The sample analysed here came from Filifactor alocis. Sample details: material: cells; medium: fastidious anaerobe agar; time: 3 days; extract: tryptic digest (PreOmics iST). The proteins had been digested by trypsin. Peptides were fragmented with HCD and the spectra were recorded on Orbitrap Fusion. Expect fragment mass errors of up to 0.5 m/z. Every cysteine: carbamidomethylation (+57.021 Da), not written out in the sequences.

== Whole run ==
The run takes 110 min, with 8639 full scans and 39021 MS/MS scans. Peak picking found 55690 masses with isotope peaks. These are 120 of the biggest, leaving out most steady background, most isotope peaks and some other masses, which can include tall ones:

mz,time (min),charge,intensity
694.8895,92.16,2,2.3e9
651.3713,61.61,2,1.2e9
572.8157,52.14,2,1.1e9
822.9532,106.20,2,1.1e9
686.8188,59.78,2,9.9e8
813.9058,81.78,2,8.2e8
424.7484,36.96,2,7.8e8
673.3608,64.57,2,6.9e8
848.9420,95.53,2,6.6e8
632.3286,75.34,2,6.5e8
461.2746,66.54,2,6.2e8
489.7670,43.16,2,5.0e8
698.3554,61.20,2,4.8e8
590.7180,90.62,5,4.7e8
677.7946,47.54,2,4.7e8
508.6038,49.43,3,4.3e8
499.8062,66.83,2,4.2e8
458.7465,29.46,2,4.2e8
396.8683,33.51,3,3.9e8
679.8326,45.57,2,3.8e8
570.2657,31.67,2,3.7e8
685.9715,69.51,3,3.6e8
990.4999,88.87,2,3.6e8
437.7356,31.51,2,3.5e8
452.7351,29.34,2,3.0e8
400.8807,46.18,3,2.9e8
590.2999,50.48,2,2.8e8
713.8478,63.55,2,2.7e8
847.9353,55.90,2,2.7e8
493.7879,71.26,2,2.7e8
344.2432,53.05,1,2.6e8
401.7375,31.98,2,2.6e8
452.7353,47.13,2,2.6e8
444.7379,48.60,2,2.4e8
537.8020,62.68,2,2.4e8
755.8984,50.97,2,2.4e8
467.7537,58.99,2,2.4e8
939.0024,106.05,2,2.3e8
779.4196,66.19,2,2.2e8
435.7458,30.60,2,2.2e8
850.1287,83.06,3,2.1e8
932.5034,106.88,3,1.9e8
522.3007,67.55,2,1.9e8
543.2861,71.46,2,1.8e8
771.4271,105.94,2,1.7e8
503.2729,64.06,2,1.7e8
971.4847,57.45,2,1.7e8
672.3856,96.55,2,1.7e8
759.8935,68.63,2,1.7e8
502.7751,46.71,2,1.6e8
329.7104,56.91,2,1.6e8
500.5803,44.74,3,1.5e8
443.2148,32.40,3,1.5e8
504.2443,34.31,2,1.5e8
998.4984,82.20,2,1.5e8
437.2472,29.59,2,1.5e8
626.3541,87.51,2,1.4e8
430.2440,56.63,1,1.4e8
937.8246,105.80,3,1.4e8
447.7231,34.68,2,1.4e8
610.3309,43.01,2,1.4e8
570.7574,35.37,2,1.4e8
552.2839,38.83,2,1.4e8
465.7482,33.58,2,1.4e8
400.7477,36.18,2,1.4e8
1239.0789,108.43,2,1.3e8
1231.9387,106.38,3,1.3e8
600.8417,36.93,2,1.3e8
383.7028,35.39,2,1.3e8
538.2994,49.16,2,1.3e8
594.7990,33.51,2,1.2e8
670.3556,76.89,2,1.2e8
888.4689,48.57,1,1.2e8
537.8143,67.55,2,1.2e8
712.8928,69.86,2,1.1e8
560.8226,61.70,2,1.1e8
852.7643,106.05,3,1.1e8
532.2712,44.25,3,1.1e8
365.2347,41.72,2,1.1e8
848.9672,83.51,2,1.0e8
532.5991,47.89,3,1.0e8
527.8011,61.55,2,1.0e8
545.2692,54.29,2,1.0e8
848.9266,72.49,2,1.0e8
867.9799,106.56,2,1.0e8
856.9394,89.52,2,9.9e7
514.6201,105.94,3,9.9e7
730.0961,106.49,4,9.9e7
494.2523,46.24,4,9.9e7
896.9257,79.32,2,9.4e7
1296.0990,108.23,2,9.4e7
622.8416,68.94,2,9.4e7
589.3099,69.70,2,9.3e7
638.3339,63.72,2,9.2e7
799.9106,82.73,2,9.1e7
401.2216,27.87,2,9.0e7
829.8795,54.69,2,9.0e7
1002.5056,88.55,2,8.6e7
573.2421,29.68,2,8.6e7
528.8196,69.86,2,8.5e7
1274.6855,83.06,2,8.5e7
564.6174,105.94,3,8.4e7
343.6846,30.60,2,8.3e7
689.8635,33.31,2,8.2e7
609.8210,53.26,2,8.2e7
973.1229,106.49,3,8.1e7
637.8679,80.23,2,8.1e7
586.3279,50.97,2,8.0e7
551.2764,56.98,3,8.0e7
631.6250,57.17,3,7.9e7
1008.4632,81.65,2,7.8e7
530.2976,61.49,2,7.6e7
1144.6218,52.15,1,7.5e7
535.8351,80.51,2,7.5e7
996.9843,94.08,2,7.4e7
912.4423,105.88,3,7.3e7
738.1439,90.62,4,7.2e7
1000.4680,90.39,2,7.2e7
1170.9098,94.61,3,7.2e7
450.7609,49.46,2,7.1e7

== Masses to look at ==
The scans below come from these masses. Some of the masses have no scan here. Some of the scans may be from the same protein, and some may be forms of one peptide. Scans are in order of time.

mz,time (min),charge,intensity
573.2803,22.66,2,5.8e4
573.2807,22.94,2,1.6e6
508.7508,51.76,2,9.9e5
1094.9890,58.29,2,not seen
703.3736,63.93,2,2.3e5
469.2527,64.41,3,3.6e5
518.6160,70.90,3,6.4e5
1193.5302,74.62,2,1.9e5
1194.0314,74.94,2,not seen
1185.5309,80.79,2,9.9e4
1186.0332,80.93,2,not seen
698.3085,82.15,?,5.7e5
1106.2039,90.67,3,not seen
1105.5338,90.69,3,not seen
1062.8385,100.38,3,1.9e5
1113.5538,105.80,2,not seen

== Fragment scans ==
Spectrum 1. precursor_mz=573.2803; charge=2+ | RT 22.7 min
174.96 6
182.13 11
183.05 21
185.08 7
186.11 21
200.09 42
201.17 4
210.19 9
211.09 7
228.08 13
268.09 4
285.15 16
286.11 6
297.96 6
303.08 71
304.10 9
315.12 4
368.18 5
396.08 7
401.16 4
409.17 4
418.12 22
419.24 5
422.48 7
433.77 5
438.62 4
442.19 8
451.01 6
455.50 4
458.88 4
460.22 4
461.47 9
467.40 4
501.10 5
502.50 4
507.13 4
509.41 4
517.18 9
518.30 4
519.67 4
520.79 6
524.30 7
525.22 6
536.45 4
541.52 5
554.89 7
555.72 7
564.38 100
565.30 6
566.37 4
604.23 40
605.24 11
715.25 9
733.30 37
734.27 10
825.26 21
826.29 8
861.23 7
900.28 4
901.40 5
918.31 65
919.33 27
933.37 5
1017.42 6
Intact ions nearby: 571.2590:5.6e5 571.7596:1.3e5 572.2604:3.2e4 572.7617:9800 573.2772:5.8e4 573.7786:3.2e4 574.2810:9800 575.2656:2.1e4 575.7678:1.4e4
Peak identities:
m/z 174.96: y1
m/z 303.08: y2
m/z 418.12: y3
m/z 517.18: y4
m/z 604.23: y5
m/z 733.30: y6
m/z 918.31: y8
m/z 1017.42: y9
m/z 228.08: b2
m/z 285.15: b3
m/z 401.16: y3-NH3
m/z 715.25: y6-H2O
m/z 900.28: y8-H2O
m/z 901.40: y8-NH3
m/z 210.19: b2-H2O
m/z 268.09: b3-NH3
m/z 396.08: b4-NH3
m/z 825.26: b8-H2O
m/z 200.09: a2
m/z 564.38: precursor-H2O++
m/z 419.24: y3 isotope
m/z 518.30: y4 isotope
m/z 605.24: y5 isotope
m/z 734.27: y6 isotope
m/z 919.33: y8 isotope
Top hit: QVGQESVDQR
Confidence in the match: confident
Protein: Uncharacterized protein (HMPREF0389_01402, D6GTG4)

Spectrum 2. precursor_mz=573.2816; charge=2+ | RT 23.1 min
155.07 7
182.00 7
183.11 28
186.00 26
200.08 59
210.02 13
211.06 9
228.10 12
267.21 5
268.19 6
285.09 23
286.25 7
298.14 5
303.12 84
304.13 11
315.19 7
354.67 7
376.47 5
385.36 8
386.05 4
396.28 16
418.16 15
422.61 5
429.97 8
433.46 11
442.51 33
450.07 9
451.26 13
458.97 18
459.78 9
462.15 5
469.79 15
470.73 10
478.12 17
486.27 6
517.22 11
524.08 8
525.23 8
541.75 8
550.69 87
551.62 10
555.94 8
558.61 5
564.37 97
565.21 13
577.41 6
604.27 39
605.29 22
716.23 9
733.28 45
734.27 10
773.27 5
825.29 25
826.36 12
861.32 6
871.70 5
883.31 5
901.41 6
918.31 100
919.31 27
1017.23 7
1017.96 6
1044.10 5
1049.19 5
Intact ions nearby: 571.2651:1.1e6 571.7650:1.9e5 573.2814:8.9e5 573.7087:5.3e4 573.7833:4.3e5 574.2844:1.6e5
Same precursor as scan 1 and at about the same time. Recurring here: that scan's b2, b3, y2, y3, y4, y5, y6 and y8.
Peak identities:
m/z 303.12: y2
m/z 418.16: y3
m/z 517.22: y4
m/z 604.27: y5
m/z 733.28: y6
m/z 861.32: y7
m/z 918.31: y8
m/z 228.10: b2
m/z 285.09: b3
m/z 716.23: y6-NH3
m/z 901.41: y8-NH3
m/z 210.02: b2-H2O
m/z 267.21: b3-H2O
m/z 268.19: b3-NH3
m/z 396.28: b4-NH3
m/z 525.23: b5-NH3
m/z 825.29: b8-H2O
m/z 200.08: a2
m/z 564.37: precursor-H2O++
m/z 734.27: y6 isotope
m/z 826.36: b8-H2O isotope
m/z 919.31: y8 isotope
Top hit: QVGQESVDQR
Confidence in the match: confident
Protein: Uncharacterized protein (HMPREF0389_01402, D6GTG4)

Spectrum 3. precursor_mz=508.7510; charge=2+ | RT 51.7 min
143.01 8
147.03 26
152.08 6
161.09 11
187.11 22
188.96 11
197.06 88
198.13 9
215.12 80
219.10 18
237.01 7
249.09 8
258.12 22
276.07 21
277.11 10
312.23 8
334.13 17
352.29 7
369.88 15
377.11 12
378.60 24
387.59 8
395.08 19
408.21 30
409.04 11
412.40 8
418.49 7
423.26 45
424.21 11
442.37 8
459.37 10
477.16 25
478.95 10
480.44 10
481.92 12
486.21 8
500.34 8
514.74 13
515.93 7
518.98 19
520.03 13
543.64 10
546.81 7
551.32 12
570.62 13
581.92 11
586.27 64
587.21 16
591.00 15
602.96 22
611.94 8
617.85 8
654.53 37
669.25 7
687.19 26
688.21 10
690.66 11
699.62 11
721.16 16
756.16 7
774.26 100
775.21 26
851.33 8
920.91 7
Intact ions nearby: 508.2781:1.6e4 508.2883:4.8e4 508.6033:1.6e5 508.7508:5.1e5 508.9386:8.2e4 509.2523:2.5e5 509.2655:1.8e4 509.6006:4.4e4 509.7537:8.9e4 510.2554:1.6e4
Peak identities: none
Top hit: none found

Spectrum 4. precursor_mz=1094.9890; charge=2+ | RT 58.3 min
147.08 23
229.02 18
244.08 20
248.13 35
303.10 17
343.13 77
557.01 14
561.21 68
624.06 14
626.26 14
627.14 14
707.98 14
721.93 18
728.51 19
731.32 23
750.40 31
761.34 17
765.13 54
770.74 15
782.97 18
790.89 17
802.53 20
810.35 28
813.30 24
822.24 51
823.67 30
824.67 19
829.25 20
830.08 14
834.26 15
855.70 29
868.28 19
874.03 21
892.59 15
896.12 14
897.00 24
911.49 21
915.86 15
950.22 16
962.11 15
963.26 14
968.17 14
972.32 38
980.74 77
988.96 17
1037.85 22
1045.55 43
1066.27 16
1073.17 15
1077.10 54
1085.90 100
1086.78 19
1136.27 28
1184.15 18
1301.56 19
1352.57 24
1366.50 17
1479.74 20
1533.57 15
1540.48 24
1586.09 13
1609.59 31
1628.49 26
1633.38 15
Peak identities: none
Top hit: none found

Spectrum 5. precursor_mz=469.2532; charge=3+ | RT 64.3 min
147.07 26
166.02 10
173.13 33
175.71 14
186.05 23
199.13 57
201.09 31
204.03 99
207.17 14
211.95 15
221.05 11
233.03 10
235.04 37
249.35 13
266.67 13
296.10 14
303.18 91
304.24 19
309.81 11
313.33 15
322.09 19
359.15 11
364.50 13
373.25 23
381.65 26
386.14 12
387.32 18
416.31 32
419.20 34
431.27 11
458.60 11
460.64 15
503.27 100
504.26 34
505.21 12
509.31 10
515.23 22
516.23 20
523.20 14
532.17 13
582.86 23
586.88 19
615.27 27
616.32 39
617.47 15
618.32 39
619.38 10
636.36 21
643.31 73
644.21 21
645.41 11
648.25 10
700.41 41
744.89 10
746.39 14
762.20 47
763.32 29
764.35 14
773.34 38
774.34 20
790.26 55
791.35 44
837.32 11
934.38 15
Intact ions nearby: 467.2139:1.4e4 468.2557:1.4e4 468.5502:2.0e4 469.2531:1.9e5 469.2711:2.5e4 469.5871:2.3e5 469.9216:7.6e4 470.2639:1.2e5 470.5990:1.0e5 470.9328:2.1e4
Peak identities:
m/z 147.07: y1
m/z 204.03: y2
m/z 303.18: y3
m/z 416.31: y4
m/z 503.27: y5
m/z 616.32: y6
m/z 386.14: b3
m/z 515.23: b4
m/z 643.31: b5
m/z 322.09: b5++
m/z 790.26: b6
m/z 186.05: y2-H2O
m/z 211.95: b2-H2O
m/z 504.26: y5 isotope
m/z 617.47: y6 isotope
m/z 644.21: b5 isotope
Top hit: DNREQFLSIVGK
Confidence in the match: confident
Protein: Uncharacterized protein (HMPREF0389_01402, D6GTG4)

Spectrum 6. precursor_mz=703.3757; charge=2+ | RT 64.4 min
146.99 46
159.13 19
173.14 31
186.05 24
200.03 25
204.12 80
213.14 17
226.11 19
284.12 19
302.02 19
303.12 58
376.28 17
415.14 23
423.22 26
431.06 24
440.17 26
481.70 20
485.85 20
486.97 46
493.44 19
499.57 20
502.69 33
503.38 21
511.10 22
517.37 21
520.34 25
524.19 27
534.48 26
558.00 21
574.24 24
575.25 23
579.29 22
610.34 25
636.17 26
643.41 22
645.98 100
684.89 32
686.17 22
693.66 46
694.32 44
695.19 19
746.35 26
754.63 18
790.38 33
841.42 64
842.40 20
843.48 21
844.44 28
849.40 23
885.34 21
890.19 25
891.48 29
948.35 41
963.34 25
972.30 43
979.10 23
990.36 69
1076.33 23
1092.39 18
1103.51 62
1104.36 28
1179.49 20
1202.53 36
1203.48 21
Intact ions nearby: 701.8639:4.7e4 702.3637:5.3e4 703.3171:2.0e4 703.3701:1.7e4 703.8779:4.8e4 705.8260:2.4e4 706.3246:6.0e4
The same neutral mass as scan 5, in a different charge state and at about the same time. The peaks in common include scan 5's b6, y1, y2, y3 and y5.
Peak identities:
m/z 146.99: y1
m/z 204.12: y2
m/z 303.12: y3
m/z 503.38: y5
m/z 891.48: y8
m/z 645.98: y11++
m/z 790.38: b6
m/z 990.36: b8
m/z 1103.51: b9
m/z 1202.53: b10
m/z 186.05: y2-H2O
m/z 746.35: y7-NH3
m/z 885.34: b7-H2O
m/z 694.32: precursor-H2O++
m/z 1104.36: b9 isotope
m/z 1203.48: b10 isotope
Top hit: DNREQFLSIVGK
Confidence in the match: confident
Protein: Uncharacterized protein (HMPREF0389_01402, D6GTG4)

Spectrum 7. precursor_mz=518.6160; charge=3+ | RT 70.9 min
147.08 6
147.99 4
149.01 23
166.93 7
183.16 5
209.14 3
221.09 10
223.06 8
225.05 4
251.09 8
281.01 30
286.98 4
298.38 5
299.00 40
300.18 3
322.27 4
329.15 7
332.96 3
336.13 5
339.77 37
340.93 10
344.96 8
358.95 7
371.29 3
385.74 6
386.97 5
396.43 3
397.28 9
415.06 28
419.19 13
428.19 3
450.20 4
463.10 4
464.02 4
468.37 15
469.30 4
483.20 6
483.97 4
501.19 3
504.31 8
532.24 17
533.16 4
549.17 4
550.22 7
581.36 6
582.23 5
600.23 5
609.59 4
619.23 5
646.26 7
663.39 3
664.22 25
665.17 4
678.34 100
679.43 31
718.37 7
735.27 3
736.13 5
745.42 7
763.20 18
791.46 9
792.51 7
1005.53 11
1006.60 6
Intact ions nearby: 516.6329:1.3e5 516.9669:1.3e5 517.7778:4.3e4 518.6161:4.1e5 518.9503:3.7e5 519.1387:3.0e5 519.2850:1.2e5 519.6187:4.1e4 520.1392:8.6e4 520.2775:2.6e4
Peak identities:
m/z 147.08: y1
m/z 397.28: y3
m/z 468.37: y4
m/z 678.34: y6
m/z 339.77: y6++
m/z 791.46: y7
m/z 396.43: y7++
m/z 1005.53: y9
m/z 221.09: b2
m/z 336.13: b3
m/z 549.17: b6
m/z 664.22: b7
m/z 763.20: b8
m/z 469.30: y4 isotope
m/z 665.17: b7 isotope
m/z 679.43: y6 isotope
m/z 1006.60: y9 isotope
Top hit: YGDGGVDVLPIAHLK
Confidence in the match: confident
Protein: NH(3)-dependent NAD(+) synthetase (nadE, D6GQG6)

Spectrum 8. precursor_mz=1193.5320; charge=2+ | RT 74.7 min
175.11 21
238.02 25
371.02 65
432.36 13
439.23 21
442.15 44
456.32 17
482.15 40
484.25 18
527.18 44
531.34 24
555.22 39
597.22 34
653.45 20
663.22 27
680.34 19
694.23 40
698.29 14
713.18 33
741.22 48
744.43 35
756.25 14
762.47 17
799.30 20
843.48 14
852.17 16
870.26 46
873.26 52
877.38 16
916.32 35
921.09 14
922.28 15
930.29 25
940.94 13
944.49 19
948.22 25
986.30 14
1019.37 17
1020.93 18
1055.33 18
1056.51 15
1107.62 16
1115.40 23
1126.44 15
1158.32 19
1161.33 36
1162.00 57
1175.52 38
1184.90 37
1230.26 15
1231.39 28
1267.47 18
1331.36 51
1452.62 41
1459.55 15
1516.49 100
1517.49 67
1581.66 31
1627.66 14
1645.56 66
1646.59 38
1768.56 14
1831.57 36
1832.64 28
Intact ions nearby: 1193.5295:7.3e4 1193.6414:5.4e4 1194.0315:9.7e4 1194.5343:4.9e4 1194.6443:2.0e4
Peak identities:
m/z 175.11: y1
m/z 439.23: y3
m/z 597.22: y5
m/z 873.26: y7
m/z 986.30: y8
m/z 1115.40: y9
m/z 1230.26: y10
m/z 1331.36: y11
m/z 1459.55: y12
m/z 1516.49: y13
m/z 1645.56: y14
m/z 1831.57: y15
m/z 916.32: y15++
m/z 442.15: b5
m/z 555.22: b6
m/z 741.22: b7
m/z 870.26: b8
m/z 1055.33: b10
m/z 1627.66: y14-H2O
m/z 238.02: b3-H2O
m/z 852.17: b8-H2O
m/z 527.18: a6
m/z 1056.51: b10 isotope
m/z 1517.49: y13 isotope
m/z 1646.59: y14 isotope
m/z 1832.64: y15 isotope
Top hit: APSADLWEGQTDEIEM[+15.9949]GTTYR
Confidence in the match: confident
Protein: NH(3)-dependent NAD(+) synthetase (nadE, D6GQG6)

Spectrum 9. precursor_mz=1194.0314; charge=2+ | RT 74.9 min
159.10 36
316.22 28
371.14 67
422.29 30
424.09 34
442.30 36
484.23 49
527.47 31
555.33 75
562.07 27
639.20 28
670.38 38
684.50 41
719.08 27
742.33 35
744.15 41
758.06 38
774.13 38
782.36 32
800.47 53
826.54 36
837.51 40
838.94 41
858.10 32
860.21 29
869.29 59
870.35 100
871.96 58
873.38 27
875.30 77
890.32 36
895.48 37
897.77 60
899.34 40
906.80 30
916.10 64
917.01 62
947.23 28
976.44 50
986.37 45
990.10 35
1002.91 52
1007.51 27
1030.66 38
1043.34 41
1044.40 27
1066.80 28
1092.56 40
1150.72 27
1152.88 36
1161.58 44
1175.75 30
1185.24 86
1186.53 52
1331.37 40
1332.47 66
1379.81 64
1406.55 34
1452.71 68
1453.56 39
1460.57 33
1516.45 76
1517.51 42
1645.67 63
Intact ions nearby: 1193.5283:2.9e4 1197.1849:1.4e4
Peak identities:
m/z 744.15: y6
m/z 873.38: y7
m/z 986.37: y8
m/z 1331.37: y11
m/z 1516.45: y13
m/z 1645.67: y14
m/z 1030.66: y17++
m/z 442.30: b5
m/z 555.33: b6
m/z 870.35: b8
m/z 424.09: b5-H2O
m/z 159.10: imm. W
m/z 1517.51: y13 isotope
Top hit: APSADLWEGQTDEIEM[+15.9949]GTTYR at M+1
Confidence in the match: probable
Protein: NH(3)-dependent NAD(+) synthetase (nadE, D6GQG6)

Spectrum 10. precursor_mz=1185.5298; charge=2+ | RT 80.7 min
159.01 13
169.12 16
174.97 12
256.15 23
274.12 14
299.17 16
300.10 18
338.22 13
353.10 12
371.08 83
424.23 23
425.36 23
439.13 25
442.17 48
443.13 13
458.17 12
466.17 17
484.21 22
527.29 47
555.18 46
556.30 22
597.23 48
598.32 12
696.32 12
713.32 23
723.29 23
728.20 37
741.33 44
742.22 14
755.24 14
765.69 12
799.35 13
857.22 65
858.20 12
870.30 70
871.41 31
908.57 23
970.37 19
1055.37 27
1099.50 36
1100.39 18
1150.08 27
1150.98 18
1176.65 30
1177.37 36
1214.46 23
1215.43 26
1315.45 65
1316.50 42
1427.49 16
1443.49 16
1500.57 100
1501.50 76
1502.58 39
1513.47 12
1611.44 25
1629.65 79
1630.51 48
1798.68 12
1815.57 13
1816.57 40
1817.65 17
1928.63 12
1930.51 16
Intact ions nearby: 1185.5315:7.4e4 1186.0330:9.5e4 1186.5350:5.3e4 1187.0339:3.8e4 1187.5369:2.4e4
Against scan 8, this peptide measures about 16.00 Da lighter. The peaks in common include scan 8's b5, b6, b7, b8, b10, y1, y3 and y5. Moved by the same mass: scan 8's y7 to 857.22, y8 to 970.37, y9 to 1099.50, y10 to 1214.46, y11 to 1315.45.
Peak identities:
m/z 174.97: y1
m/z 338.22: y2
m/z 439.13: y3
m/z 597.23: y5
m/z 728.20: y6
m/z 857.22: y7
m/z 970.37: y8
m/z 1099.50: y9
m/z 1214.46: y10
m/z 1315.45: y11
m/z 1443.49: y12
m/z 1500.57: y13
m/z 1629.65: y14
m/z 1815.57: y15
m/z 908.57: y15++
m/z 1150.08: y20++
m/z 169.12: b2
m/z 256.15: b3
m/z 442.17: b5
m/z 555.18: b6
m/z 741.33: b7
m/z 870.30: b8
m/z 1055.37: b10
m/z 1513.47: b14
m/z 1798.68: y15-NH3
m/z 424.23: b5-H2O
m/z 723.29: b7-H2O
m/z 299.17: a4
m/z 527.29: a6
m/z 713.32: a7
m/z 1176.65: precursor-H2O++
m/z 1177.37: precursor-NH3++
m/z 159.01: imm. W
m/z 443.13: b5 isotope
m/z 556.30: b6 isotope
m/z 598.32: y5 isotope
m/z 742.22: b7 isotope
m/z 858.20: y7 isotope
m/z 871.41: b8 isotope
m/z 1100.39: y9 isotope
m/z 1316.50: y11 isotope
m/z 1501.50: y13 isotope
m/z 1630.51: y14 isotope
Top hit: APSADLWEGQTDEIEMGTTYR
Confidence in the match: probable
Protein: NH(3)-dependent NAD(+) synthetase (nadE, D6GQG6)

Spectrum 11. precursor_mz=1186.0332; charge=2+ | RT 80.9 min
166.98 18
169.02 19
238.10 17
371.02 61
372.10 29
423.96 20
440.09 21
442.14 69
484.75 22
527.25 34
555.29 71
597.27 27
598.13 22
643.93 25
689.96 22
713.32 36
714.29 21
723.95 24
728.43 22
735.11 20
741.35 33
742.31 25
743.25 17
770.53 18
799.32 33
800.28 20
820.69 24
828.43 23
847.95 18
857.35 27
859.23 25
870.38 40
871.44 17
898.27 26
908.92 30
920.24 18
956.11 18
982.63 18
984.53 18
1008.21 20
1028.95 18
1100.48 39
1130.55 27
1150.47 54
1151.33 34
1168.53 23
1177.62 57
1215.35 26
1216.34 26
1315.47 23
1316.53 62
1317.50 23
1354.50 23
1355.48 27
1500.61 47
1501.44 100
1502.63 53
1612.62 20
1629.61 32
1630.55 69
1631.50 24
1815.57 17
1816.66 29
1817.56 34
Peak identities:
m/z 597.27: y5
m/z 728.43: y6
m/z 857.35: y7
m/z 1315.47: y11
m/z 1500.61: y13
m/z 1629.61: y14
m/z 1150.47: y20++
m/z 169.02: b2
m/z 442.14: b5
m/z 555.29: b6
m/z 741.35: b7
m/z 870.38: b8
m/z 1612.62: y14-NH3
m/z 956.11: y16-H2O++
m/z 238.10: b3-H2O
m/z 527.25: a6
m/z 713.32: a7 or y12-H2O++
m/z 871.44: b8 isotope
Top hit: APSADLWEGQTDEIEMGTTYR at M+1
Confidence in the match: confident
Protein: NH(3)-dependent NAD(+) synthetase (nadE, D6GQG6)

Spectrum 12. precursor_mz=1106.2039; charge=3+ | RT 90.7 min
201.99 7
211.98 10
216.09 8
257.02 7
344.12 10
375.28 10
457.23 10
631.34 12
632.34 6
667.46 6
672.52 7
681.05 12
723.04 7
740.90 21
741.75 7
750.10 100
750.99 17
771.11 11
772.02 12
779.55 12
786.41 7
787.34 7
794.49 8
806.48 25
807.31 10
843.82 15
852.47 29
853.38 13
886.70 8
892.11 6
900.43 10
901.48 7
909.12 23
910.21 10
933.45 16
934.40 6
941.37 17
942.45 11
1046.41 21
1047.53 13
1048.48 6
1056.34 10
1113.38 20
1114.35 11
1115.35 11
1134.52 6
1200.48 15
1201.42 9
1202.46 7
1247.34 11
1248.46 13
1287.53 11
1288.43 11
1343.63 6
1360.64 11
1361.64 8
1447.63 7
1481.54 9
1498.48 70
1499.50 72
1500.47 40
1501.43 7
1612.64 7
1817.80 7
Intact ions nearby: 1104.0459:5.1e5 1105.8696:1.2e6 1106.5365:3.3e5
Peak identities:
m/z 375.28: y3
m/z 631.34: y5
m/z 794.49: y6
m/z 941.37: y7
m/z 1056.34: y8
m/z 1113.38: y9
m/z 1200.48: y10
m/z 1287.53: y11
m/z 1498.48: y13
m/z 750.10: y13++
m/z 806.48: y14++
m/z 786.41: b7
m/z 933.45: b8
m/z 1046.41: b9
m/z 1247.34: b11
m/z 1360.64: b12
m/z 681.05: b12++
m/z 1447.63: b13
m/z 852.47: b15++
m/z 909.12: b16++
m/z 1481.54: y13-NH3
m/z 1343.63: b12-NH3
m/z 779.55: b14-H2O++
m/z 843.82: b15-NH3++ or b15-H2O++
m/z 900.43: b16-NH3++ or b16-H2O++
m/z 632.34: y5 isotope
m/z 942.45: y7 isotope
m/z 1047.53: b9 isotope
m/z 1114.35: y9 isotope
m/z 1201.42: y10 isotope
m/z 1361.64: b12 isotope
m/z 1499.50: y13 isotope
Top hit: KIDINSDFISNLSQQLPNSSGDFYQQAER at M+2
Confidence in the match: probable
Protein: Uncharacterized protein (HMPREF0389_01402, D6GTG4)

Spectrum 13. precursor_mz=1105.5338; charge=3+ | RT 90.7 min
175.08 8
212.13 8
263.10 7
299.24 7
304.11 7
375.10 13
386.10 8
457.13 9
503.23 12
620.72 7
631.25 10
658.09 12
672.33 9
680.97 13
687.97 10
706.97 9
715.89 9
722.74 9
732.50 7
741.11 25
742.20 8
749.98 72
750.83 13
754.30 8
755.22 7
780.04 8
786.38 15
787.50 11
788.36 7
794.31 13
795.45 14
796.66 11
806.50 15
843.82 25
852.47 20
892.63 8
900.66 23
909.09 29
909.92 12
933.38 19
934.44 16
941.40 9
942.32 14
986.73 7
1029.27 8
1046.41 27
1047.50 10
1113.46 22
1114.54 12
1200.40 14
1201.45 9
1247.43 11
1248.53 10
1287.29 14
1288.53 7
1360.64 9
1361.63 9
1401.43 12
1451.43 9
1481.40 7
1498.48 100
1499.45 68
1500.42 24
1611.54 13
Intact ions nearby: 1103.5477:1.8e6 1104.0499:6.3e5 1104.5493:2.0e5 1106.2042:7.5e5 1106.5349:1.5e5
Peak identities:
m/z 175.08: y1
m/z 304.11: y2
m/z 375.10: y3
m/z 503.23: y4
m/z 631.25: y5
m/z 794.31: y6
m/z 941.40: y7
m/z 1113.46: y9
m/z 1200.40: y10
m/z 1401.43: y12
m/z 1498.48: y13
m/z 749.98: y13++
m/z 1611.54: y14
m/z 806.50: y14++
m/z 786.38: b7
m/z 933.38: b8
m/z 1046.41: b9
m/z 1247.43: b11
m/z 1360.64: b12
m/z 680.97: b12++
m/z 852.47: b15++
m/z 909.09: b16++
m/z 1481.40: y13-NH3
m/z 843.82: b15-NH3++ or b15-H2O++
m/z 1047.50: b9 isotope
m/z 1114.54: y9 isotope
m/z 1201.45: y10 isotope
m/z 1248.53: b11 isotope
m/z 1361.63: b12 isotope
m/z 1499.45: y13 isotope
Top hit: KIDINSDFISNLSQQLPNSSGDFYQQAER
Confidence in the match: confident
Protein: Uncharacterized protein (HMPREF0389_01402, D6GTG4)

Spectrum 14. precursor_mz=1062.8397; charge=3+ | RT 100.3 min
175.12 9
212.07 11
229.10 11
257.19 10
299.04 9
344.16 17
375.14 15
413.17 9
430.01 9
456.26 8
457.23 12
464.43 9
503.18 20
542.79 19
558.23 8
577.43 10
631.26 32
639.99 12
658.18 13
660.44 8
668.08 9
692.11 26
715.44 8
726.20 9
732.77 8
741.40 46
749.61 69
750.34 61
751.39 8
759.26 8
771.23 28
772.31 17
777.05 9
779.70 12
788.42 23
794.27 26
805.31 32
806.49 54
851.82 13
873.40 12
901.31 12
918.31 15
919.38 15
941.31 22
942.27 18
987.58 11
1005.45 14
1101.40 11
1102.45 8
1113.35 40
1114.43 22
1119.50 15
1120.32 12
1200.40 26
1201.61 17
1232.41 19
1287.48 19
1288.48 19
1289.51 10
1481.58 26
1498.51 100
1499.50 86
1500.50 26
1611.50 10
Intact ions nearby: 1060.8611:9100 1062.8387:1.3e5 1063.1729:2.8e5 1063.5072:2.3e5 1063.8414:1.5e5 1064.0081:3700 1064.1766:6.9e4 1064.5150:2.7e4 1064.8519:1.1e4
Compared with scan 13, this peptide measures about 128.08 Da lighter. The peaks in common include scan 13's y5, y6, y7, y9, y10, y13, y14 and y14++. Moved by the same mass: that scan's b7 to 658.18 (b6 here), b8 to 805.31 (b7 here), b9 to 918.31 (b8 here), b11 to 1119.50 (b10 here), b12 to 1232.41 (b11 here).
Peak identities:
m/z 175.12: y1
m/z 375.14: y3
m/z 503.18: y4
m/z 631.26: y5
m/z 794.27: y6
m/z 941.31: y7
m/z 1113.35: y9
m/z 1200.40: y10
m/z 1287.48: y11
m/z 1498.51: y13
m/z 1611.50: y14
m/z 806.49: y14++
m/z 229.10: b2
m/z 456.26: b4
m/z 658.18: b6
m/z 805.31: b7
m/z 918.31: b8
m/z 1005.45: b9
m/z 1119.50: b10
m/z 1232.41: b11
m/z 660.44: b12++
m/z 788.42: b14++
m/z 1481.58: y13-NH3
m/z 901.31: b8-NH3
m/z 1101.40: b10-H2O
m/z 715.44: b13-H2O++
m/z 1102.45: b10-H2O isotope
m/z 1114.43: y9 isotope
m/z 1120.32: b10 isotope
m/z 1288.48: y11 isotope
m/z 1499.50: y13 isotope
Top hit: IDINSDFISNLSQQLPNSSGDFYQQAER
Confidence in the match: confident
Protein: Uncharacterized protein (HMPREF0389_01402, D6GTG4)

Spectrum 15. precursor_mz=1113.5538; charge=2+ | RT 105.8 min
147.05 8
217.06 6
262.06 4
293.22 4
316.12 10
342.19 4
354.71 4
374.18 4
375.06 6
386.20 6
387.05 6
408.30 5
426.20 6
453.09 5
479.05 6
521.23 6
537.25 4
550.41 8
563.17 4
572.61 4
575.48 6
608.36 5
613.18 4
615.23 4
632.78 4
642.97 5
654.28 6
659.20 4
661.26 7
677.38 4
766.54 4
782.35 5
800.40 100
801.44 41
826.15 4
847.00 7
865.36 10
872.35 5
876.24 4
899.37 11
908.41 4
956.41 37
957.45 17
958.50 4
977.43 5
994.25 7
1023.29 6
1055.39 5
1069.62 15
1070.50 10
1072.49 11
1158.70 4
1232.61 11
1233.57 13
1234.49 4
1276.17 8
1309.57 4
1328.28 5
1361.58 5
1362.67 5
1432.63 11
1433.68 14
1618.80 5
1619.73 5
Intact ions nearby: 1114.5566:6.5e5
Peak identities:
m/z 147.05: y1
m/z 262.06: y2
m/z 375.06: y3
m/z 800.40: y7
m/z 899.37: y8
m/z 956.41: y9
m/z 1069.62: y10
m/z 1232.61: y11
m/z 1361.58: y12
m/z 1432.63: y13
m/z 1618.80: y14
m/z 217.06: b2
m/z 316.12: b3
m/z 865.36: b7
m/z 994.25: b8
m/z 782.35: y7-H2O
m/z 1309.57: b11-H2O
m/z 801.44: y7 isotope
m/z 957.45: y9 isotope
m/z 1070.50: y10 isotope
m/z 1362.67: y12 isotope
m/z 1619.73: y14 isotope
Top hit: SEVYEWAEYLGVPQSILDK
Confidence in the match: confident
Protein: NH(3)-dependent NAD(+) synthetase (nadE, D6GQG6)

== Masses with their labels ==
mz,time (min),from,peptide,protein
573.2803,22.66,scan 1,QVGQESVDQR,Uncharacterized protein (D6GTG4)
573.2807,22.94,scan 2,QVGQESVDQR,Uncharacterized protein (D6GTG4)
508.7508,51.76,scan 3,unlabelled,-
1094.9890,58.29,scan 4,unlabelled,-
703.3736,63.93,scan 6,DNREQFLSIVGK,Uncharacterized protein (D6GTG4)
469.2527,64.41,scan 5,DNREQFLSIVGK,Uncharacterized protein (D6GTG4)
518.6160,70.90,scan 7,YGDGGVDVLPIAHLK,nadE
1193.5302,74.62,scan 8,APSADLWEGQTDEIEM[+15.9949]GTTYR,nadE
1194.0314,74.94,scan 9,APSADLWEGQTDEIEM[+15.9949]GTTYR at M+1,nadE
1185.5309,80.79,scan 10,APSADLWEGQTDEIEMGTTYR,nadE
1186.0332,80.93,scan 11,APSADLWEGQTDEIEMGTTYR at M+1,nadE
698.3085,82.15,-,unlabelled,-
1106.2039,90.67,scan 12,KIDINSDFISNLSQQLPNSSGDFYQQAER at M+2,Uncharacterized protein (D6GTG4)
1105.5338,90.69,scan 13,KIDINSDFISNLSQQLPNSSGDFYQQAER,Uncharacterized protein (D6GTG4)
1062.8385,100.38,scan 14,IDINSDFISNLSQQLPNSSGDFYQQAER,Uncharacterized protein (D6GTG4)
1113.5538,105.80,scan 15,SEVYEWAEYLGVPQSILDK,nadE

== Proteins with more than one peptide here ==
- Scans 1, 2, 5, 6, 12, 13 and 14: 4 peptides of Uncharacterized protein (HMPREF0389_01402, D6GTG4). These scans cover residues 26-54, 61-72 and 130-139 of its 190 residues.
- Scans 7, 8, 9, 10, 11 and 15: 3 peptides of NH(3)-dependent NAD(+) synthetase (nadE, D6GQG6). These scans cover residues 155-169 and 171-210 of its 249 residues.